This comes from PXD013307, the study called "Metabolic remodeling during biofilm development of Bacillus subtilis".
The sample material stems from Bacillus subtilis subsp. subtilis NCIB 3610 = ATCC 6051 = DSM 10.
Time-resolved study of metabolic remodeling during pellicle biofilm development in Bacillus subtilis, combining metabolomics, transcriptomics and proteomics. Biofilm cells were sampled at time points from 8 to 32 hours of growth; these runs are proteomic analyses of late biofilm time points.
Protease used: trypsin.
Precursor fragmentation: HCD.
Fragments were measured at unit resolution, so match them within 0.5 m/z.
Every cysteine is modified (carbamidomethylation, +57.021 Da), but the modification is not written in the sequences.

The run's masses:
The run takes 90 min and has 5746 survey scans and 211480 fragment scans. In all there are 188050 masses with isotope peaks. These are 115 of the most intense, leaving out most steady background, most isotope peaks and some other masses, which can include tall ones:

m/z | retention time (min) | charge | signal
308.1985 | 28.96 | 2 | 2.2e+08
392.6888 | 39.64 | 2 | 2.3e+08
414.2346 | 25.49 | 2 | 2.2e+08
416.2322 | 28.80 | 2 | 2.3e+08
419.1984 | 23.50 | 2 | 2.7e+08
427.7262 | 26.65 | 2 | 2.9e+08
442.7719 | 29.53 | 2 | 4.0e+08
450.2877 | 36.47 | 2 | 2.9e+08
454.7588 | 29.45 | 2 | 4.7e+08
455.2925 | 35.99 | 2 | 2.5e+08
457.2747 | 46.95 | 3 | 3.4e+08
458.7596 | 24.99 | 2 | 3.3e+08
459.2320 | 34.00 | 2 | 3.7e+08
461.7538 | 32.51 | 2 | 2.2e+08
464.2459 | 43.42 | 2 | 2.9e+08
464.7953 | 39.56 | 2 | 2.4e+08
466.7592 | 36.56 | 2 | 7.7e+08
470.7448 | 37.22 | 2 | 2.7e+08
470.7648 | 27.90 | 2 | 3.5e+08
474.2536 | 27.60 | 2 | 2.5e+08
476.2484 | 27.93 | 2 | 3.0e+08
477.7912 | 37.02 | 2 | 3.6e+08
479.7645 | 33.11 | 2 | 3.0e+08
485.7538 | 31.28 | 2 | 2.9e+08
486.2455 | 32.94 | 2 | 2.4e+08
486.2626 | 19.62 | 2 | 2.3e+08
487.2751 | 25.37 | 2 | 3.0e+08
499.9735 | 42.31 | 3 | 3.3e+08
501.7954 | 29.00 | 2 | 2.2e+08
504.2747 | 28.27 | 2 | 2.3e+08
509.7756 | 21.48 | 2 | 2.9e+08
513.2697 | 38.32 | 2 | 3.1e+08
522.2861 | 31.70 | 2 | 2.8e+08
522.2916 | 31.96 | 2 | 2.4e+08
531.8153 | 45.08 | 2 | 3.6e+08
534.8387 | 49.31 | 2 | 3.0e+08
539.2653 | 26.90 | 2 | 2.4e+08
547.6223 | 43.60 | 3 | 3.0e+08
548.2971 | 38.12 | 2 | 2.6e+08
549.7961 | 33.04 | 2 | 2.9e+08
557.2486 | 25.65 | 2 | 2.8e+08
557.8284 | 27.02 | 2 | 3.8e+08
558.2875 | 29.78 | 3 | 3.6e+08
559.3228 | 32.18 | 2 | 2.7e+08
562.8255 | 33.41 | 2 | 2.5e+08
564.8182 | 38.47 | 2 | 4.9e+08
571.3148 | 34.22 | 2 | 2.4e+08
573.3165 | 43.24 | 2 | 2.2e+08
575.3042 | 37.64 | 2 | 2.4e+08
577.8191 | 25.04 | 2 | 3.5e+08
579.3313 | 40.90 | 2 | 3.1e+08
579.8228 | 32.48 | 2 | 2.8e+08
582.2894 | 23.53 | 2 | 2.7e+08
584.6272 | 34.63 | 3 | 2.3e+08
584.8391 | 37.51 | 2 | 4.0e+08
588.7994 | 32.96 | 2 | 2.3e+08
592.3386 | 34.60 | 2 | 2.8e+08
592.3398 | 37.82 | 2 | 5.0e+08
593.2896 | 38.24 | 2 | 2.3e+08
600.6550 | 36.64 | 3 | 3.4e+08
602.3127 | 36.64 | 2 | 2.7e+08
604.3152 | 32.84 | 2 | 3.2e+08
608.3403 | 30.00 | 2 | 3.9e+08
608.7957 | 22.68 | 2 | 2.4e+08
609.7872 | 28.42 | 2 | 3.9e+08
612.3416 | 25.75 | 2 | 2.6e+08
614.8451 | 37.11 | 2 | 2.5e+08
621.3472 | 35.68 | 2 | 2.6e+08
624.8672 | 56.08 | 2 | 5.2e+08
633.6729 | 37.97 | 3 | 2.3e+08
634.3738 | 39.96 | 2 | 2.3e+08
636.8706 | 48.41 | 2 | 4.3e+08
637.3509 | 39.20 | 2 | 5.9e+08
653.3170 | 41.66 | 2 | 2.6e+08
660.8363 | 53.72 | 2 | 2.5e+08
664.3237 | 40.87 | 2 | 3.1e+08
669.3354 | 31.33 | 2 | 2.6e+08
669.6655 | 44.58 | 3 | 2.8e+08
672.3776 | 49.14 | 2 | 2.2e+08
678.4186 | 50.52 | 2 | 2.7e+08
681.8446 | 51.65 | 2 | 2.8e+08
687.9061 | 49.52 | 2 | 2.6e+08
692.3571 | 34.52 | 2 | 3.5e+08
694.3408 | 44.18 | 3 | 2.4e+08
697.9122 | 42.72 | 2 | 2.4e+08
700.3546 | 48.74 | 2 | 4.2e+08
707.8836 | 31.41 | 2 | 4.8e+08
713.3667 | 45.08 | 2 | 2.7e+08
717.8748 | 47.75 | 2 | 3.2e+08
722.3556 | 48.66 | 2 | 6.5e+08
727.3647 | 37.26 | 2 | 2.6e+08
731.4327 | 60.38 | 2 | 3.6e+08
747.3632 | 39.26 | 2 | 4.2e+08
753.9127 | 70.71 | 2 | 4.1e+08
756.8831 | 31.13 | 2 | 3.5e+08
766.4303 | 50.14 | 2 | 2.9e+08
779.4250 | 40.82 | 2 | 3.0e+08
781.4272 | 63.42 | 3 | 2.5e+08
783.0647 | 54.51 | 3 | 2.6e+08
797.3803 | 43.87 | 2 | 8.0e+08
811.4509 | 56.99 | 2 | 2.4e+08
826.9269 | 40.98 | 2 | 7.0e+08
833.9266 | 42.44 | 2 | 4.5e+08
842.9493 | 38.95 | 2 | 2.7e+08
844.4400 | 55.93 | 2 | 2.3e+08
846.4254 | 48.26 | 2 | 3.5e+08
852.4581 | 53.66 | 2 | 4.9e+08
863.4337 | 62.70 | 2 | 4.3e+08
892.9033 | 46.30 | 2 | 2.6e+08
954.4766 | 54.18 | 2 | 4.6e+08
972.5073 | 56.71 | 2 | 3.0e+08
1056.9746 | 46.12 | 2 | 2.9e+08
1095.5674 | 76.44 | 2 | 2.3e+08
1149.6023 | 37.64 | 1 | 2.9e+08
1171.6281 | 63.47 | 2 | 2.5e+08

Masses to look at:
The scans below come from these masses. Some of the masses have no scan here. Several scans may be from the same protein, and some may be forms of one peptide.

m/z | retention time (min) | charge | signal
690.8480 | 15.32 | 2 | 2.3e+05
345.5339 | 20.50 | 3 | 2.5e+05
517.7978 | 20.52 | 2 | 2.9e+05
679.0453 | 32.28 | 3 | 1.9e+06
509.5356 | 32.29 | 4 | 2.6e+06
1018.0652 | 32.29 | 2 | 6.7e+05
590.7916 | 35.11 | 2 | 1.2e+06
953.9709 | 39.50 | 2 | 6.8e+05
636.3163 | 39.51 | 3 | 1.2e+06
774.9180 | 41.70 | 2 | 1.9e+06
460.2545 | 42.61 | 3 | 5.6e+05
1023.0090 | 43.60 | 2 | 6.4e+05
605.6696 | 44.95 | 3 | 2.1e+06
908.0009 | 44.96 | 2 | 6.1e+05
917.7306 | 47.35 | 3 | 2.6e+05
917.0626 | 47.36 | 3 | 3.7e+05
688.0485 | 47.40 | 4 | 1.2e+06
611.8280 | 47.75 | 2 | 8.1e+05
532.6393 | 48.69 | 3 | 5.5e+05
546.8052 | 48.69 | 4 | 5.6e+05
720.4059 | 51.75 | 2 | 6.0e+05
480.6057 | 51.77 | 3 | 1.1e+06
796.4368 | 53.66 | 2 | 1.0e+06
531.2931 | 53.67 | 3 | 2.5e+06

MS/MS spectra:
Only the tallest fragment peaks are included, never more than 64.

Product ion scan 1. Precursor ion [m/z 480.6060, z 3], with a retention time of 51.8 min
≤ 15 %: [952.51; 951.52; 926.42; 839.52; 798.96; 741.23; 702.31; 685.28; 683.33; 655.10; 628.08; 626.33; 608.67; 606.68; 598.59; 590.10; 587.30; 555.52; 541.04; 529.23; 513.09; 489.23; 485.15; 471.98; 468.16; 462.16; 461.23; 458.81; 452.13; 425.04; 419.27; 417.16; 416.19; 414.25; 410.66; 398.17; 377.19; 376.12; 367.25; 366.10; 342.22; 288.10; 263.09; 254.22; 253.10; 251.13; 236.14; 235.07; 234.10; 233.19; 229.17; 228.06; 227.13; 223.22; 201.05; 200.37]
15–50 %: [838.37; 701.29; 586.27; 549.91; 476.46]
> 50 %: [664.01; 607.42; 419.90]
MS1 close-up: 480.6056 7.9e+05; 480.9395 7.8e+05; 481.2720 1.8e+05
Suggested sequence: LLDFLHDGIQIR, 99%
Explained peaks:
| m/z | ion |
|---|---|
| 288.10 | y2 |
| 416.19 | y3 |
| 529.23 | y4 |
| 586.27 | y5 |
| 701.29 | y6 |
| 838.37 | y7 |
| 419.90 | y7^2 |
| 951.52 | y8 |
| 476.46 | y8^2 |
| 549.91 | y9^2 |
| 607.42 | y10^2 |
| 664.01 | y11^2 |
| 227.13 | b2 |
| 489.23 | b4 |
| 398.17 | y3-18 |
| 410.66 | y7-18^2 |
| 461.23 | a4 |
| 598.59 | y10-18^2 or y10-17^2 |
| 417.16 | y3 isotope |
| 587.30 | y5 isotope |
| 702.31 | y6 isotope |
| 839.52 | y7 isotope |
| 952.51 | y8 isotope |

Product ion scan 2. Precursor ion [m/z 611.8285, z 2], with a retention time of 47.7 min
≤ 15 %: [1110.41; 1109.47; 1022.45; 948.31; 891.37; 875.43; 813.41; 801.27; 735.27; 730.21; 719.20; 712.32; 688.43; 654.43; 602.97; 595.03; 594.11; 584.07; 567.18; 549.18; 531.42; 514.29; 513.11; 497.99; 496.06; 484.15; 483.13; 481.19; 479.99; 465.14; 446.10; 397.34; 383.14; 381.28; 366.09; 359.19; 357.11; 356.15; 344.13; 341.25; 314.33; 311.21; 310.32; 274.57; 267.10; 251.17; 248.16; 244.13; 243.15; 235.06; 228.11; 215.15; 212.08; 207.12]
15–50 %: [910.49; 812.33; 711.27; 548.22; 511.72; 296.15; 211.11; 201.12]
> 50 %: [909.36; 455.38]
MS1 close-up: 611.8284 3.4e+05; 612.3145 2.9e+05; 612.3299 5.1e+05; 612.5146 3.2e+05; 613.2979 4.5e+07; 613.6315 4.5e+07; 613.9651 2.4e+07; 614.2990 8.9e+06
Suggested sequence: ISLPTYPFER, 99%
Explained peaks:
| m/z | ion |
|---|---|
| 548.22 | y4 |
| 711.27 | y5 |
| 356.15 | y5^2 |
| 812.33 | y6 |
| 909.36 | y7 |
| 455.38 | y7^2 |
| 1022.45 | y8 |
| 511.72 | y8^2 |
| 1109.47 | y9 |
| 201.12 | b2 |
| 891.37 | y7-18 |
| 296.15 | b3-18 |
| 383.14 | a4 |
| 549.18 | y4 isotope |
| 712.32 | y5 isotope |
| 813.41 | y6 isotope |
| 910.49 | y7 isotope |
| 1110.41 | y9 isotope |

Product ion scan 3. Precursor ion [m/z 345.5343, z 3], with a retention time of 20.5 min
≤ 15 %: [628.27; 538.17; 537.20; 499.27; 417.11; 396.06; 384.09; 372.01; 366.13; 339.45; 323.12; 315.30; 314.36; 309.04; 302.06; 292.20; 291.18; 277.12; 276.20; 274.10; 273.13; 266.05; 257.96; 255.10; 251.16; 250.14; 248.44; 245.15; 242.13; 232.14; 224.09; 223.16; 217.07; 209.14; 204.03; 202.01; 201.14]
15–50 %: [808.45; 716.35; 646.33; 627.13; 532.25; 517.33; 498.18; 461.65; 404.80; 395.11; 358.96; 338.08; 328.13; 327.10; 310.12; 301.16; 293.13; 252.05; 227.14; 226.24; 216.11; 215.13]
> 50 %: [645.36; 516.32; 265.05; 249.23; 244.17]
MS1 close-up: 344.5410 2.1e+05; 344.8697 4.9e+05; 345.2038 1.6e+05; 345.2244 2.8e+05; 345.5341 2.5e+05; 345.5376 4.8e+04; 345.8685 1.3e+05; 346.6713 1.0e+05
Suggested sequence: LLYEGSKPK, 99%
Explained peaks:
| m/z | ion |
|---|---|
| 244.17 | y2 |
| 516.32 | y5 |
| 645.36 | y6 |
| 808.45 | y7 |
| 404.80 | y7^2 |
| 209.14 | b2-18 |
| 517.33 | y5 isotope |
| 646.33 | y6 isotope |

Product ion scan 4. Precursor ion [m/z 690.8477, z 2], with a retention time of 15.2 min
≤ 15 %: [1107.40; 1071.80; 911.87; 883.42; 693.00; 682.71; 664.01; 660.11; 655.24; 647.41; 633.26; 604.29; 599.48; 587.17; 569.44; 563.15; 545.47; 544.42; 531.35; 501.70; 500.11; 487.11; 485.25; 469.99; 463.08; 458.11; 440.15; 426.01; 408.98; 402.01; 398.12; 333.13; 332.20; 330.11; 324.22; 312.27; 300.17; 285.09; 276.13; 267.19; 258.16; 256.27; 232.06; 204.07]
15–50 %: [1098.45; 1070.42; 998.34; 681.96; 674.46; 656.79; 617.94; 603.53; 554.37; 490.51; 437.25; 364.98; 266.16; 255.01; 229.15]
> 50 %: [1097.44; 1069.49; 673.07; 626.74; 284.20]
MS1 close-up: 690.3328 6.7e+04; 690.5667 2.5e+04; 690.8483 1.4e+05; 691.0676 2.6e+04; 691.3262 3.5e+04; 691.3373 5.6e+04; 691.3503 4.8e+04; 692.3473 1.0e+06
Suggested sequence: GSEPSRPAESVHK, 99%
Explained peaks:
| m/z | ion |
|---|---|
| 284.20 | y2 |
| 599.48 | y5 |
| 1107.40 | y10 |
| 554.37 | y10^2 |
| 458.11 | b5 |
| 998.34 | b10 |
| 1097.44 | b11 |
| 617.94 | b12^2 |
| 266.16 | y2-18 |
| 440.15 | b5-18 |
| 681.96 | precursor-18^2 |
| 1098.45 | b11 isotope |

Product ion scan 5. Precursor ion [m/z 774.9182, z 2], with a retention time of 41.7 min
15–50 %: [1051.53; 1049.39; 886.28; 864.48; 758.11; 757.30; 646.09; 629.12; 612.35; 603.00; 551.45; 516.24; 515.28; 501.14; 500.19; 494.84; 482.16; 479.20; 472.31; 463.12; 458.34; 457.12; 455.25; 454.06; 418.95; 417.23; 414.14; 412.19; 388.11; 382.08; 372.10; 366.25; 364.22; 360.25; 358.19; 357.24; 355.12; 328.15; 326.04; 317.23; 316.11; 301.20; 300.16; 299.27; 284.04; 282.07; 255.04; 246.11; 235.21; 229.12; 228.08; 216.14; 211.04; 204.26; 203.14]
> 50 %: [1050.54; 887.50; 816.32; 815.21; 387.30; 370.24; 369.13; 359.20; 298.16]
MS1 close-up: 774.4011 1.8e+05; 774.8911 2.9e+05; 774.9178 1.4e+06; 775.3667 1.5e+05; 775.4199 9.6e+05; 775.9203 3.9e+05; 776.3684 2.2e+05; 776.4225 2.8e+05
Suggested sequence: AIDSLYAGENGVLVK, 99%
Explained peaks:
| m/z | ion |
|---|---|
| 246.11 | y2 |
| 359.20 | y3 |
| 458.34 | y4 |
| 515.28 | y5 |
| 629.12 | y6 |
| 815.21 | y8 |
| 886.28 | y9 |
| 1049.39 | y10 |
| 300.16 | b3 |
| 387.30 | b4 |
| 500.19 | b5 |
| 228.08 | y2-18 |
| 612.35 | y6-17 |
| 282.07 | b3-18 |
| 369.13 | b4-18 |
| 482.16 | b5-18 |
| 472.31 | a5 |

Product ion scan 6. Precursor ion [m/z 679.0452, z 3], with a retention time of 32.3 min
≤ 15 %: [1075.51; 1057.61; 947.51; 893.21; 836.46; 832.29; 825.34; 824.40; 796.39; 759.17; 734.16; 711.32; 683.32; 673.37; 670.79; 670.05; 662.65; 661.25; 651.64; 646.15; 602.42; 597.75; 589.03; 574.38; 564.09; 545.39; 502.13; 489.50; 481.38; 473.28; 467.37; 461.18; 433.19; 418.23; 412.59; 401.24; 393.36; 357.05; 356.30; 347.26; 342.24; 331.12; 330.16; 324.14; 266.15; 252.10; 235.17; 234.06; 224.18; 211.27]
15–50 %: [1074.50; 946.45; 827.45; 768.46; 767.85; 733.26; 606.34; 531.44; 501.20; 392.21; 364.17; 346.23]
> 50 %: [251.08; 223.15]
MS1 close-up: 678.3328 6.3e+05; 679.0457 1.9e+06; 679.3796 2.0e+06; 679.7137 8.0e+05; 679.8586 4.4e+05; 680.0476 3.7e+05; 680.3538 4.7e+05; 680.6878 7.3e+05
Suggested sequence: HILHPLLHQNVSDISGVR, 99%
Explained peaks:
| m/z | ion |
|---|---|
| 418.23 | y4 |
| 531.44 | y5 |
| 266.15 | y5^2 |
| 646.15 | y6 |
| 733.26 | y7 |
| 832.29 | y8 |
| 946.45 | y9 |
| 1074.50 | y10 |
| 606.34 | y11^2 |
| 662.65 | y12^2 |
| 767.85 | y14^2 |
| 836.46 | y15^2 |
| 893.21 | y16^2 |
| 251.08 | b2 |
| 364.17 | b3 |
| 501.20 | b4 |
| 711.32 | b6 |
| 356.30 | b6^2 |
| 824.40 | b7 |
| 412.59 | b7^2 |
| 481.38 | b8^2 |
| 545.39 | b9^2 |
| 602.42 | b10^2 |
| 827.45 | y15-18^2 |
| 346.23 | b3-18 |
| 223.15 | a2 |
| 683.32 | a6 |
| 502.13 | b4 isotope |
| 734.16 | y7 isotope |
| 825.34 | b7 isotope |
| 947.51 | y9 isotope |
| 1075.51 | y10 isotope |

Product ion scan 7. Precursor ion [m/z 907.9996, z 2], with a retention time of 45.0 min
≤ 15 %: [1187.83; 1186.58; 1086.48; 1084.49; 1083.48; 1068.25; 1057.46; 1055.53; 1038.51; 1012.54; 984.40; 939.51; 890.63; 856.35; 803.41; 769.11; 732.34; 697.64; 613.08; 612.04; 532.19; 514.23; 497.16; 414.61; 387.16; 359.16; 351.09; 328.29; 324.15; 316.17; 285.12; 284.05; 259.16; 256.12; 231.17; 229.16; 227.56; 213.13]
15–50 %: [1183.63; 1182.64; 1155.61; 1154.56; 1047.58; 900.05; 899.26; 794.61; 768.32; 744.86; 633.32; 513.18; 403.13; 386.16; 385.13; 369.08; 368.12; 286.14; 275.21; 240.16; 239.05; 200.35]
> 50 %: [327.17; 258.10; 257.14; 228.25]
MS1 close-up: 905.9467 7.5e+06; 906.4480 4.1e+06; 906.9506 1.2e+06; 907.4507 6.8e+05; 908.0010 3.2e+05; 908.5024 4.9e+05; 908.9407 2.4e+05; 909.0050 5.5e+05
Suggested sequence: NIVWVRPFAVTEQQK, 99%
Explained peaks:
| m/z | ion |
|---|---|
| 275.21 | y2 |
| 403.13 | y3 |
| 532.19 | y4 |
| 633.32 | y5 |
| 732.34 | y6 |
| 803.41 | y7 |
| 1047.58 | y9 |
| 744.86 | y12^2 |
| 794.61 | y13^2 |
| 228.25 | b2 |
| 327.17 | b3 |
| 513.18 | b4 |
| 768.32 | b6 |
| 1012.54 | b8 |
| 1083.48 | b9 |
| 1182.64 | b10 |
| 257.14 | y2-18 |
| 385.13 | y3-18 |
| 1186.58 | y10-17 |
| 200.35 | a2 |
| 984.40 | a8 |
| 1055.53 | a9 |
| 899.26 | precursor-18^2 |
| 1084.49 | b9 isotope |
| 1183.63 | b10 isotope |

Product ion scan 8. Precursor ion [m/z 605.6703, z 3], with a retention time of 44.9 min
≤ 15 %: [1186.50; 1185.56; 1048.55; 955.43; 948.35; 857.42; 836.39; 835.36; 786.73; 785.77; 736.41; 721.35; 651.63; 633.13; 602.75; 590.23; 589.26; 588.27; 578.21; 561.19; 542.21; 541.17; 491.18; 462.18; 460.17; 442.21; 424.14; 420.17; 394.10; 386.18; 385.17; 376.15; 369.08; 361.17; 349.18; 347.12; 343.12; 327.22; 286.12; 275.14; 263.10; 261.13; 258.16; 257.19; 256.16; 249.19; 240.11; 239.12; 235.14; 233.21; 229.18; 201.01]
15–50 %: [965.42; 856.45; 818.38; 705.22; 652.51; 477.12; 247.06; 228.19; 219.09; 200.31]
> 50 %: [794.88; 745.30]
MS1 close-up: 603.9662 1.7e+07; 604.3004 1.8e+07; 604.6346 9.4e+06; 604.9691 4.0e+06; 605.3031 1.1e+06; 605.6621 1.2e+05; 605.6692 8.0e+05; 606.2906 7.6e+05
Same neutral mass as scan 7, at another charge and at about the same time. Shared peaks include scan 7's b2, b3, y2, y12^2 and y13^2.
Suggested sequence: NIVWVRPFAVTEQQK, 99%
Explained peaks:
| m/z | ion |
|---|---|
| 275.14 | y2 |
| 745.30 | y12^2 |
| 794.88 | y13^2 |
| 228.19 | b2 |
| 327.22 | b3 |
| 835.36 | b14^2 |
| 258.16 | y2-17 |
| 386.18 | y3-17 |
| 200.31 | a2 |

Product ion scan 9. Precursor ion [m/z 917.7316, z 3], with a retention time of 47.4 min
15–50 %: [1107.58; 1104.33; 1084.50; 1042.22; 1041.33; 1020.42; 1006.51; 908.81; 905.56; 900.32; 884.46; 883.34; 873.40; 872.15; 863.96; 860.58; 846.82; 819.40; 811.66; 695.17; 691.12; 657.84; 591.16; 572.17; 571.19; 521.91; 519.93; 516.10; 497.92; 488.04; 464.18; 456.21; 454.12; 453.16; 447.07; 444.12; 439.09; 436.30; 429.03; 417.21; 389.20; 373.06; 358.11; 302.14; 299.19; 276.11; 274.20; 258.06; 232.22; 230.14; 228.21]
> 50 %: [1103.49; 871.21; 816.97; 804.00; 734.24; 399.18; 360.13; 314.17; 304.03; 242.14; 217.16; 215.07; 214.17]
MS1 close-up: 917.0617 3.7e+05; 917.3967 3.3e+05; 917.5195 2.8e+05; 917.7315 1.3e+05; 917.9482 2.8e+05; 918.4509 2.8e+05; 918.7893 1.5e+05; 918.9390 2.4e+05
Suggested sequence: TLSPFDCYEAYTEMGIHYGDSHR at M+2, 90%
Explained peaks:
| m/z | ion |
|---|---|
| 571.19 | y5 |
| 734.24 | y6 |
| 871.21 | y7 |
| 1041.33 | y9 |
| 215.07 | b2 |
| 302.14 | b3 |
| 274.20 | a3 |
| 399.18 | y3 or b4 |
| 883.34 | y15^2 or b15^2 |

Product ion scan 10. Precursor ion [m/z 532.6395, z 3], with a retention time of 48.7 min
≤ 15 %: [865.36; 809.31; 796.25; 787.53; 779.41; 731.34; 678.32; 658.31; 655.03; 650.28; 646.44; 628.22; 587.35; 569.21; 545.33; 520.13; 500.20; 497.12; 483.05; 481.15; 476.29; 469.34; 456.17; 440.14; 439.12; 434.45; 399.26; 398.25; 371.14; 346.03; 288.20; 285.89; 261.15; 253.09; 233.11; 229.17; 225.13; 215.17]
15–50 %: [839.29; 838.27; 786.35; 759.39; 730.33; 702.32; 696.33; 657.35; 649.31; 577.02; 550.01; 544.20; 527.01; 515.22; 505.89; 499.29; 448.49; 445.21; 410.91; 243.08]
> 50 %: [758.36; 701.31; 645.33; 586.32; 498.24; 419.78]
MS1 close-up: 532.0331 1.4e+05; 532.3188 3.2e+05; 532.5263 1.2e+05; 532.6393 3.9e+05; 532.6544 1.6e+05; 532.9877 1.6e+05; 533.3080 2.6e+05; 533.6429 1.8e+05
Against scan 1, the neutral mass is about 156.10 Da heavier. Recurring here: that scan's y2, y5, y6, y7, y7^2, y8^2 and y9^2. Shifted by that mass: scan 1's b4 to 645.33 (b5 here).
Suggested sequence: RLLDFLHDGIQIR, 99%
Explained peaks:
| m/z | ion |
|---|---|
| 288.20 | y2 |
| 586.32 | y5 |
| 701.31 | y6 |
| 838.27 | y7 |
| 419.78 | y7^2 |
| 476.29 | y8^2 |
| 550.01 | y9^2 |
| 498.24 | b4 |
| 645.33 | b5 |
| 758.36 | b6 |
| 448.49 | b7^2 |
| 505.89 | b8^2 |
| 253.09 | b2-17 |
| 655.03 | b11^2 or y11-18^2 |
| 499.29 | b4 isotope |
| 587.35 | y5 isotope |
| 646.44 | b5 isotope |
| 702.32 | y6 isotope |
| 759.39 | b6 isotope |
| 839.29 | y7 isotope |

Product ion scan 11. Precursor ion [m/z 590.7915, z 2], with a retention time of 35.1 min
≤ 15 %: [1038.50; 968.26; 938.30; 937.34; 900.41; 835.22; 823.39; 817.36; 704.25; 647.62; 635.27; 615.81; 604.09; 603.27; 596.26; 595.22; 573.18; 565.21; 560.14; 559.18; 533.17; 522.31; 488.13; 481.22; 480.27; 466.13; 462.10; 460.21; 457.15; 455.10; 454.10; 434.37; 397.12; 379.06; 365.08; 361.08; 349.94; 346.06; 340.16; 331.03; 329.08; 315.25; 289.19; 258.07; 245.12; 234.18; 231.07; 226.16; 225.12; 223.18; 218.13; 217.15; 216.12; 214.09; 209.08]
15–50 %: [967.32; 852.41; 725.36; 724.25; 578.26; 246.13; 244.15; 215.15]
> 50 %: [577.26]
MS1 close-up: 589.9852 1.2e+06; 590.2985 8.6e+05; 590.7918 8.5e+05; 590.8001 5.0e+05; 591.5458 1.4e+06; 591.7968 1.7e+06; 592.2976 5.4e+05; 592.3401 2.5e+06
Suggested sequence: AAADQFPTGFR, 99%
Explained peaks:
| m/z | ion |
|---|---|
| 379.06 | y3 |
| 480.27 | y4 |
| 577.26 | y5 |
| 289.19 | y5^2 |
| 724.25 | y6 |
| 852.41 | y7 |
| 967.32 | y8 |
| 1038.50 | y9 |
| 214.09 | b3 |
| 329.08 | b4 |
| 457.15 | b5 |
| 361.08 | y3-18 |
| 559.18 | y5-18 |
| 578.26 | y5 isotope |
| 725.36 | y6 isotope |
| 968.26 | y8 isotope |

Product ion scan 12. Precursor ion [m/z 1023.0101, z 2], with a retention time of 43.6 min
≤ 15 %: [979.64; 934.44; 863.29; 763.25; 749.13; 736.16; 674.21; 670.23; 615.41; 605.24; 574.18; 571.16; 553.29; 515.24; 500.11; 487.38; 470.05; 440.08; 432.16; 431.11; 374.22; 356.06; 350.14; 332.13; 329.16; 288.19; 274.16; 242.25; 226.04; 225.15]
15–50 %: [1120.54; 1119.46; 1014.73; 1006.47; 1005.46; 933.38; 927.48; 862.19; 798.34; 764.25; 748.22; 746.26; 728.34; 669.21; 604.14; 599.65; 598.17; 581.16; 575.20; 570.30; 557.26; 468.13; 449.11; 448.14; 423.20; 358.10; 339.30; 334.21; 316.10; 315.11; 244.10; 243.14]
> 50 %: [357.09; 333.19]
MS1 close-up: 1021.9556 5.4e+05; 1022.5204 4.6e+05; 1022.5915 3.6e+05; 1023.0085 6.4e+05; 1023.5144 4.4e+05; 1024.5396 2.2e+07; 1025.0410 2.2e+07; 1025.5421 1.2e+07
Suggested sequence: KLDQIAEQWANGSGVDWK, 99%
Explained peaks:
| m/z | ion |
|---|---|
| 333.19 | y2 |
| 448.14 | y3 |
| 604.14 | y5 |
| 748.22 | y7 |
| 862.19 | y8 |
| 933.38 | y9 |
| 1119.46 | y10 |
| 242.25 | b2 |
| 357.09 | b3 |
| 598.17 | b5 |
| 669.21 | b6 |
| 798.34 | b7 |
| 315.11 | y2-18 |
| 431.11 | y3-17 |
| 674.21 | y6-17 |
| 225.15 | b2-17 |
| 468.13 | b4-17 |
| 581.16 | b5-17 |
| 329.16 | a3 |
| 570.30 | a5 |
| 1014.73 | precursor-17^2 |
| 358.10 | b3 isotope |
| 749.13 | y7 isotope |
| 863.29 | y8 isotope |
| 934.44 | y9 isotope |

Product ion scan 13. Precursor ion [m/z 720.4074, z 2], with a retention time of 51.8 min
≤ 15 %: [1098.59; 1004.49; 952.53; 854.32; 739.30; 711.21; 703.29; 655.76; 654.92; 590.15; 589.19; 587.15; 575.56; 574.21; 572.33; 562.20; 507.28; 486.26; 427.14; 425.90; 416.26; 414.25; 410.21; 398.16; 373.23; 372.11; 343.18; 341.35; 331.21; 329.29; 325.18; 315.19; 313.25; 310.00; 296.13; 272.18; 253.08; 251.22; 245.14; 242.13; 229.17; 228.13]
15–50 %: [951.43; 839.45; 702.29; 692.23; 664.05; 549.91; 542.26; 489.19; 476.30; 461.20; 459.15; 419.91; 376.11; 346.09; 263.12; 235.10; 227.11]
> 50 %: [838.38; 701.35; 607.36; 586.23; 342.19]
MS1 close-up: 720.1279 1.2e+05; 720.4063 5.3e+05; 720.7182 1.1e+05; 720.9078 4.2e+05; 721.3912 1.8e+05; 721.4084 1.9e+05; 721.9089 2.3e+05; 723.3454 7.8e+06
The same neutral mass as scan 1, in a different charge state and at about the same time. Recurring here: scan 1's y5, y6, y7, y7^2, y8, y8^2, y9^2 and y10^2.
Suggested sequence: LLDFLHDGIQIR, 99%
Explained peaks:
| m/z | ion |
|---|---|
| 416.26 | y3 |
| 586.23 | y5 |
| 701.35 | y6 |
| 838.38 | y7 |
| 419.91 | y7^2 |
| 951.43 | y8 |
| 476.30 | y8^2 |
| 1098.59 | y9 |
| 549.91 | y9^2 |
| 607.36 | y10^2 |
| 227.11 | b2 |
| 342.19 | b3 |
| 489.19 | b4 |
| 739.30 | b6 |
| 854.32 | b7 |
| 398.16 | y3-18 |
| 461.20 | a4 |
| 574.21 | a5 |
| 587.15 | y5 isotope |
| 839.45 | y7 isotope |
| 952.53 | y8 isotope |

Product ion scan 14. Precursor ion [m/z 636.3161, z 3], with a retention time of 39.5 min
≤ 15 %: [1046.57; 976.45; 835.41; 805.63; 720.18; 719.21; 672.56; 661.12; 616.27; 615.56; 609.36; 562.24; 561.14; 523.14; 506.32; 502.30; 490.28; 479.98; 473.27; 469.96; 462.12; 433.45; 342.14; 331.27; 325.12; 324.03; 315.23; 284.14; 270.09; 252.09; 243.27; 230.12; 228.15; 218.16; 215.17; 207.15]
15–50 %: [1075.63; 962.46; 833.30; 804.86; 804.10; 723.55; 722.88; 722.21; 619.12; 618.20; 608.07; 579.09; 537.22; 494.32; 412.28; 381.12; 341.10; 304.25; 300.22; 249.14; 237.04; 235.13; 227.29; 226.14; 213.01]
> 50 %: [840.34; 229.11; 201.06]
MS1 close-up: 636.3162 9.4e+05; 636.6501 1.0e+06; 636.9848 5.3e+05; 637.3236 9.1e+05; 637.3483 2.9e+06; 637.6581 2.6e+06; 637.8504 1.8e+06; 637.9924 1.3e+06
Suggested sequence: DLAYTLQVGREPMEER, 99%
Explained peaks:
| m/z | ion |
|---|---|
| 304.25 | y2 |
| 433.45 | y3 |
| 502.30 | y8^2 |
| 722.88 | y12^2 |
| 804.86 | y13^2 |
| 840.34 | y14^2 |
| 229.11 | b2 |
| 300.22 | b3 |
| 201.06 | a2 |
| 672.56 | y11^2 or b12^2 |

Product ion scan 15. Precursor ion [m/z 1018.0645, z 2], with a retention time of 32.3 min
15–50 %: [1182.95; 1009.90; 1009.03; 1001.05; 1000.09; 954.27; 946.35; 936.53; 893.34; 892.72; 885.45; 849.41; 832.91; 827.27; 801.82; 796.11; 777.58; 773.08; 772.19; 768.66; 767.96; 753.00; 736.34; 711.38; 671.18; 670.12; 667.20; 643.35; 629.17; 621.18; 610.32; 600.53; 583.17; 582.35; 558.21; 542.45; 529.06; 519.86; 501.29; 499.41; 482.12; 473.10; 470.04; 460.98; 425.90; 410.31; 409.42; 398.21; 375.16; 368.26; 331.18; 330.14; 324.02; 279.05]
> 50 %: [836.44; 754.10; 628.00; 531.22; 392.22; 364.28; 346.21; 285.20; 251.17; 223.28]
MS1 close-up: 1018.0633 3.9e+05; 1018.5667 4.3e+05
Same neutral mass as scan 6, at another charge and at about the same time. The peaks in common include scan 6's b3, b4, b6, y5, y9, y14^2, y15^2 and y16^2.
Suggested sequence: HILHPLLHQNVSDISGVR, 90%
Explained peaks:
| m/z | ion |
|---|---|
| 331.18 | y3 |
| 531.22 | y5 |
| 946.35 | y9 |
| 767.96 | y14^2 |
| 836.44 | y15^2 |
| 893.34 | y16^2 |
| 251.17 | b2 |
| 364.28 | b3 |
| 501.29 | b4 |
| 711.38 | b6 |
| 346.21 | b3-18 |
| 223.28 | a2 |
| 1009.03 | precursor-18^2 |

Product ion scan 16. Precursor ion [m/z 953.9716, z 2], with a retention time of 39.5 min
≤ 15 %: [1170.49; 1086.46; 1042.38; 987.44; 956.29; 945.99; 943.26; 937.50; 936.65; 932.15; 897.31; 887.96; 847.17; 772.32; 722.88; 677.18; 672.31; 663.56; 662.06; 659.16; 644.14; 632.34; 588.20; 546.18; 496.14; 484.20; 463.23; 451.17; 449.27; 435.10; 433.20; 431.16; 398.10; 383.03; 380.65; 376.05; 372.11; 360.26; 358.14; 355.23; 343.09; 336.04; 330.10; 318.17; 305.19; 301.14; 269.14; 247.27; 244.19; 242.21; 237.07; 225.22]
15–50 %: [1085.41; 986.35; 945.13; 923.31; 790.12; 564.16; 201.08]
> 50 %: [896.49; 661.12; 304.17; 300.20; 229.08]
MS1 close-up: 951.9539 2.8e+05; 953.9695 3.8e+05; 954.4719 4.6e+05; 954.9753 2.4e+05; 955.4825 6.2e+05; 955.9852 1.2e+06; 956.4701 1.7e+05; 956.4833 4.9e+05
Same neutral mass as scan 14, at another charge and at about the same time. Recurring here: scan 14's b2, b3, y2, y3 and y12^2.
Suggested sequence: DLAYTLQVGREPMEER, 99%
Explained peaks:
| m/z | ion |
|---|---|
| 304.17 | y2 |
| 433.20 | y3 |
| 661.12 | y5 |
| 790.12 | y6 |
| 722.88 | y12^2 |
| 896.49 | y15^2 |
| 229.08 | b2 |
| 300.20 | b3 |
| 463.23 | b4 |
| 677.18 | b6 |
| 644.14 | y5-17 |
| 772.32 | y6-18 |
| 986.35 | y8-17 |
| 1085.41 | y9-17 |
| 659.16 | b6-18 |
| 201.08 | a2 |
| 435.10 | a4 |
| 546.18 | b5-18 or y4-18 |
| 564.16 | y4 or b5 |
| 672.31 | y11^2 or b12^2 |
| 945.13 | precursor-18^2 |
| 662.06 | y5 isotope |
| 987.44 | y8-17 isotope |
| 1086.46 | y9-17 isotope |

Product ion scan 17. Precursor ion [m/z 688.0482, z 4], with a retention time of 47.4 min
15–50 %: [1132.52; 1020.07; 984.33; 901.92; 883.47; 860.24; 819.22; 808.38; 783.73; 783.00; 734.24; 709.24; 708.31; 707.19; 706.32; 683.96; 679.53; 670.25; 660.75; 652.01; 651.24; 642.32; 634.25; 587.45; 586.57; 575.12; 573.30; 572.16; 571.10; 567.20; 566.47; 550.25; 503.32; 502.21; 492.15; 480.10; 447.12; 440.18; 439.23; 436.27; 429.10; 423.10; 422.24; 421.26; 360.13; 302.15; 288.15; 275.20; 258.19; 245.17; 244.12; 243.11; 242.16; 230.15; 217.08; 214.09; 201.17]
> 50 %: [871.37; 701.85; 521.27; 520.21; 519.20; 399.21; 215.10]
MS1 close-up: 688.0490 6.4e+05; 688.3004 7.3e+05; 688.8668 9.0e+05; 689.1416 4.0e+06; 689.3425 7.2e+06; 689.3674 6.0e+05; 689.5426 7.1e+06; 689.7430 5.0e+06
Suggested sequence: TLSPFDCYEAYTEMGIHYGDSHR, 99%
Explained peaks:
| m/z | ion |
|---|---|
| 571.10 | y5 |
| 734.24 | y6 |
| 871.37 | y7 |
| 436.27 | y7^2 |
| 651.24 | y11^2 |
| 701.85 | y12^2 |
| 783.73 | y13^2 |
| 819.22 | y14^2 |
| 215.10 | b2 |
| 302.15 | b3 |
| 642.32 | y11-18^2 |
| 399.21 | y3 or b4 |
| 883.47 | y15^2 or b15^2 |
| 984.33 | b8 or y8 |

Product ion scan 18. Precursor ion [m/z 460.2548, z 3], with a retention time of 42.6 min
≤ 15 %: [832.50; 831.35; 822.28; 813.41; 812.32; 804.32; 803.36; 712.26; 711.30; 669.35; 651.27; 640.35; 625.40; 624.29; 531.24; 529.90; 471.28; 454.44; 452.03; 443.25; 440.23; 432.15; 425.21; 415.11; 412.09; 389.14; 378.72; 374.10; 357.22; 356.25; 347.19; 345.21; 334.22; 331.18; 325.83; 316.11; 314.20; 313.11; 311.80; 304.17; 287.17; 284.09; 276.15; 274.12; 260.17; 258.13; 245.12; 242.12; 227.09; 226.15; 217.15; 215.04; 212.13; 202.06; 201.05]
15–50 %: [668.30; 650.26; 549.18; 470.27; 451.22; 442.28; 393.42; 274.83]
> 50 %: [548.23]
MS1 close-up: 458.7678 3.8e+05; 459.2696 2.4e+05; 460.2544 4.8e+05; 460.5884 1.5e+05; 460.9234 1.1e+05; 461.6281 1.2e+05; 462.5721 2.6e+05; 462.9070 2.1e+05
Relative to scan 2, this peptide measures about 156.10 Da heavier. Recurring here: that scan's y4, y5, y5^2 and y6. Shifted by that mass: scan 2's b2 to 357.22 (b3 here).
Suggested sequence: RISLPTYPFER, 99%
Explained peaks:
| m/z | ion |
|---|---|
| 304.17 | y2 |
| 451.22 | y3 |
| 548.23 | y4 |
| 274.83 | y4^2 |
| 711.30 | y5 |
| 356.25 | y5^2 |
| 812.32 | y6 |
| 357.22 | b3 |
| 470.27 | b4 |
| 668.30 | b6 |
| 831.35 | b7 |
| 531.24 | y4-17 |
| 242.12 | a2 |
| 442.28 | a4 |
| 640.35 | a6 |
| 452.03 | y3 isotope |
| 471.28 | b4 isotope |
| 549.18 | y4 isotope |
| 669.35 | b6 isotope |
| 712.26 | y5 isotope |
| 832.50 | b7 isotope |

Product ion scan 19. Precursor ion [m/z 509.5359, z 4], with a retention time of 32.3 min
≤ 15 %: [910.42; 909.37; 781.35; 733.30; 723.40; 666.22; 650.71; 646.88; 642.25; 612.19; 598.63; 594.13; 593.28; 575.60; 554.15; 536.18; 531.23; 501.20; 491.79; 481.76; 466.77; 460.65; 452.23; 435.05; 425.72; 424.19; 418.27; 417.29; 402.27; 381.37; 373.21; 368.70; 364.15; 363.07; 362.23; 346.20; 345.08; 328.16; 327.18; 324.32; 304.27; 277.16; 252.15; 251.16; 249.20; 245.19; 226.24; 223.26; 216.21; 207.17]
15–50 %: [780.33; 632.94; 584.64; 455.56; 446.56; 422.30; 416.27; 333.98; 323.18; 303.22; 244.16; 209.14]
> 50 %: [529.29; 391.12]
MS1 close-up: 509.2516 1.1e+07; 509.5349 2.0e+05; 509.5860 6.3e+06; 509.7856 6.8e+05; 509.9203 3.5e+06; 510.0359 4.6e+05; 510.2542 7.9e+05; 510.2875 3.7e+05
Same neutral mass as scan 15, in a different charge state and at about the same time. The peaks in common include scan 15's b2, b4 and y5.
Suggested sequence: HILHPLLHQNVSDISGVR, 99%
Explained peaks:
| m/z | ion |
|---|---|
| 531.23 | y5 |
| 733.30 | y7 |
| 251.16 | b2 |
| 501.20 | b4 |
| 346.20 | b3-18 |

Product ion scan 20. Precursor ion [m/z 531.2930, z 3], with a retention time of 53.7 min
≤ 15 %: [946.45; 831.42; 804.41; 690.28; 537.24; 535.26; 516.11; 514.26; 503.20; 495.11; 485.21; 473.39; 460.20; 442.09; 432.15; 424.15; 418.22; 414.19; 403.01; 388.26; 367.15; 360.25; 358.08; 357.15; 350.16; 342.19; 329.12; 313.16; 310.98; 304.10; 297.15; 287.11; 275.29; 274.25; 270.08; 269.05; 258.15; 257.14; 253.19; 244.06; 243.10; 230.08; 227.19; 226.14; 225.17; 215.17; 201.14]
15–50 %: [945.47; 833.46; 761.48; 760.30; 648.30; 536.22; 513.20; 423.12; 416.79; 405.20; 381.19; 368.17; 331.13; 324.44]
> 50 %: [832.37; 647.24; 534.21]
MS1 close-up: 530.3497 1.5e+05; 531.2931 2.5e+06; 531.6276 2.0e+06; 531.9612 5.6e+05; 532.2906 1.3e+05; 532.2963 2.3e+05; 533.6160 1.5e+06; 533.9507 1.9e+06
Suggested sequence: GEHVLPGAALLEMVR, 99%
Explained peaks:
| m/z | ion |
|---|---|
| 274.25 | y2 |
| 405.20 | y3 |
| 534.21 | y4 |
| 647.24 | y5 |
| 760.30 | y6 |
| 831.42 | y7 |
| 423.12 | b4 |
| 536.22 | b5 |
| 690.28 | b7 |
| 761.48 | b8 |
| 381.19 | b8^2 |
| 832.37 | b9 |
| 416.79 | b9^2 |
| 945.47 | b10 |
| 473.39 | b10^2 |
| 257.14 | y2-17 |
| 516.11 | y4-18 |
| 424.15 | b4 isotope |
| 535.26 | y4 isotope |
| 537.24 | b5 isotope |
| 648.30 | y5 isotope |
| 833.46 | b9 isotope |
| 946.45 | b10 isotope |

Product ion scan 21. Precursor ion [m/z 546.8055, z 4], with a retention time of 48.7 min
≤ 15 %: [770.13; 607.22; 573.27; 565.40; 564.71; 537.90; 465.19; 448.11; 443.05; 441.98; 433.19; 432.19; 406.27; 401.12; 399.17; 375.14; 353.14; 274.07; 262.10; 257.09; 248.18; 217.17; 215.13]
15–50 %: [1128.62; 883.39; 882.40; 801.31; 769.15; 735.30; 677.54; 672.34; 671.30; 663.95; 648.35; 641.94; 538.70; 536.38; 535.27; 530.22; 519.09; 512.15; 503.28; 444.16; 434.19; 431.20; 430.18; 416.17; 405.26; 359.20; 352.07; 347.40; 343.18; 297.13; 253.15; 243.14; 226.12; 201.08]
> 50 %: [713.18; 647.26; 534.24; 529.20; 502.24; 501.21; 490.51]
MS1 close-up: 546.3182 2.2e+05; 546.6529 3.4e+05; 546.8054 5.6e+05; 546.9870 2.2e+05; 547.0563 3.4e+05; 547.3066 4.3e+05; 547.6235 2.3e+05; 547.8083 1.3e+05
Relative to scan 20, the neutral mass is about 592.34 Da heavier. Shared peaks include that scan's y2, y3, y4 and y5. Moved by the same mass, divided by the ion's charge: scan 20's b5 to 1128.62 (b10 here), b8^2 to 677.54 (b13^2 here), b9^2 to 713.18 (b14^2 here).
Suggested sequence: DHVIKGEHVLPGAALLEMVR, 99%
Explained peaks:
| m/z | ion |
|---|---|
| 274.07 | y2 |
| 405.26 | y3 |
| 534.24 | y4 |
| 647.26 | y5 |
| 529.20 | y10^2 |
| 253.15 | b2 |
| 352.07 | b3 |
| 465.19 | b4 |
| 297.13 | b5^2 |
| 1128.62 | b10 |
| 564.71 | b10^2 |
| 641.94 | b12^2 |
| 677.54 | b13^2 |
| 713.18 | b14^2 |
| 406.27 | y3 isotope |
| 535.27 | y4 isotope |
| 648.35 | y5 isotope |

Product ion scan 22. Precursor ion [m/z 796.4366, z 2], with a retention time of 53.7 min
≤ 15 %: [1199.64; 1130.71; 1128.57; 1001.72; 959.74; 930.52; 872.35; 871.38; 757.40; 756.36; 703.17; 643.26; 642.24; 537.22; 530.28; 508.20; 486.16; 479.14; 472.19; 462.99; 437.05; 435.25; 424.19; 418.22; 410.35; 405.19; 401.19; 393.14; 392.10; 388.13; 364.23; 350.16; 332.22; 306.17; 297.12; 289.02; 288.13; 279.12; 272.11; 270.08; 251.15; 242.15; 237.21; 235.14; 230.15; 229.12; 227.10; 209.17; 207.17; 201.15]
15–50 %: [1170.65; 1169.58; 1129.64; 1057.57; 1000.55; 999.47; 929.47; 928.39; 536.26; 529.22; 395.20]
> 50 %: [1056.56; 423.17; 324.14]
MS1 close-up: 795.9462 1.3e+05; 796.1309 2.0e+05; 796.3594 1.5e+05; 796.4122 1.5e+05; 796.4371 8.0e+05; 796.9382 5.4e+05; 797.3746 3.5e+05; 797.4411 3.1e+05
Suggested sequence: GEHVLPGAALLEMVR, 99%
Explained peaks:
| m/z | ion |
|---|---|
| 1056.56 | y10 |
| 1169.58 | y11 |
| 324.14 | b3 |
| 423.17 | b4 |
| 536.26 | b5 |
| 388.13 | y3-17 |
| 306.17 | b3-18 |
| 395.20 | a4 |
| 508.20 | a5 |
| 424.19 | b4 isotope |
| 537.22 | b5 isotope |
| 1057.57 | y10 isotope |
| 1170.65 | y11 isotope |

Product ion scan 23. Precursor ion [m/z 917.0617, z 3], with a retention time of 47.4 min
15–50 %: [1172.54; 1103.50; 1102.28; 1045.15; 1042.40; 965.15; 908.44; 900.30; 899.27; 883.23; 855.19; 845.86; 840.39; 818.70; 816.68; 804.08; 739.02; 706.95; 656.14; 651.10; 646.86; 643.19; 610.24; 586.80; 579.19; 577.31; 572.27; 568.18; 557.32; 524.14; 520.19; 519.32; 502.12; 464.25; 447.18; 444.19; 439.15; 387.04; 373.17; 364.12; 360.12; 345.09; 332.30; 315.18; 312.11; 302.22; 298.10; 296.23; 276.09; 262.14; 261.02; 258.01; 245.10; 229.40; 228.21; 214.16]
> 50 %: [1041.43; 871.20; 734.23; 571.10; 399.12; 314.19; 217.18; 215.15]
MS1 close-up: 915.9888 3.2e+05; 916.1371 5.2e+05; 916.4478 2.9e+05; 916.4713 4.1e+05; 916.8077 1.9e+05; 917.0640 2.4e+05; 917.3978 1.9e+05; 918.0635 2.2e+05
Same neutral mass as scan 17, in a different charge state and at about the same time. Shared peaks include that scan's b2, b3, y5, y6, y7 and y11^2.
Suggested sequence: TLSPFDCYEAYTEMGIHYGDSHR, 99%
Explained peaks:
| m/z | ion |
|---|---|
| 312.11 | y2 |
| 571.10 | y5 |
| 734.23 | y6 |
| 871.20 | y7 |
| 1041.43 | y9 |
| 1172.54 | y10 |
| 586.80 | y10^2 |
| 651.10 | y11^2 |
| 818.70 | y14^2 |
| 965.15 | y16^2 |
| 1045.15 | y17^2 |
| 1102.28 | y18^2 |
| 816.68 | y20^3 |
| 215.15 | b2 |
| 302.22 | b3 |
| 855.19 | b14^2 |
| 643.19 | b6-18 |
| 399.12 | y3 or b4 |
| 845.86 | y21^3 or b14-18^2 |
| 883.23 | b15^2 or y15^2 |
| 572.27 | y5 isotope |
| 1042.40 | y9 isotope |

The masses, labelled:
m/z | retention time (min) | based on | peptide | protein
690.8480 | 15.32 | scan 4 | GSEPSRPAESVHK | pksL
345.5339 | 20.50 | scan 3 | LLYEGSKPK | pksL
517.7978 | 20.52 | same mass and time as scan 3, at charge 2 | LLYEGSKPK | pksL
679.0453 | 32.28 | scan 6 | HILHPLLHQNVSDISGVR | pksL
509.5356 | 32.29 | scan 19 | HILHPLLHQNVSDISGVR | pksL
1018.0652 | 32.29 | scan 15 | HILHPLLHQNVSDISGVR | pksL
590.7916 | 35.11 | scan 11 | AAADQFPTGFR | pksL
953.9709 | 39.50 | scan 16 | DLAYTLQVGREPMEER | pksL
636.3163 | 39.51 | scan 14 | DLAYTLQVGREPMEER | pksL
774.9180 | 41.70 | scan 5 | AIDSLYAGENGVLVK | pksL
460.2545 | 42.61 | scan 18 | RISLPTYPFER | pksL
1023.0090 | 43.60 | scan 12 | KLDQIAEQWANGSGVDWK | pksL
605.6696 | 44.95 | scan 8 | NIVWVRPFAVTEQQK | pksL
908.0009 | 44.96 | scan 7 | NIVWVRPFAVTEQQK | pksL
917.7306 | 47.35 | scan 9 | TLSPFDCYEAYTEMGIHYGDSHR at M+2 | pksL
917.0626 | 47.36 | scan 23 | TLSPFDCYEAYTEMGIHYGDSHR | pksL
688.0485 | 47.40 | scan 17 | TLSPFDCYEAYTEMGIHYGDSHR | pksL
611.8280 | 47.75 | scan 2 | ISLPTYPFER | pksL
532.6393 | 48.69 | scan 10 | RLLDFLHDGIQIR | pksL
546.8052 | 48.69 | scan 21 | DHVIKGEHVLPGAALLEMVR | pksL
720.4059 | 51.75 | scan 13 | LLDFLHDGIQIR | pksL
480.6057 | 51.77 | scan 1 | LLDFLHDGIQIR | pksL
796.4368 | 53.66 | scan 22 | GEHVLPGAALLEMVR | pksL
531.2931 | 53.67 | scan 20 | GEHVLPGAALLEMVR | pksL

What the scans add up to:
- Scans 1, 2, 3, 4, 5, 6, 7, 8, 9, 10, 11, 12, 13, 14, 15, 16, 17, 18, 19, 20, 21, 22 and 23: 15 peptides of Polyketide synthase PksL (pksL, Q05470). These scans cover residues 909-937, 973-985, 991-1028, 1048-1065, 1079-1098, 1104-1114, 1117-1131 and 1192-1229 of its 4538 residues.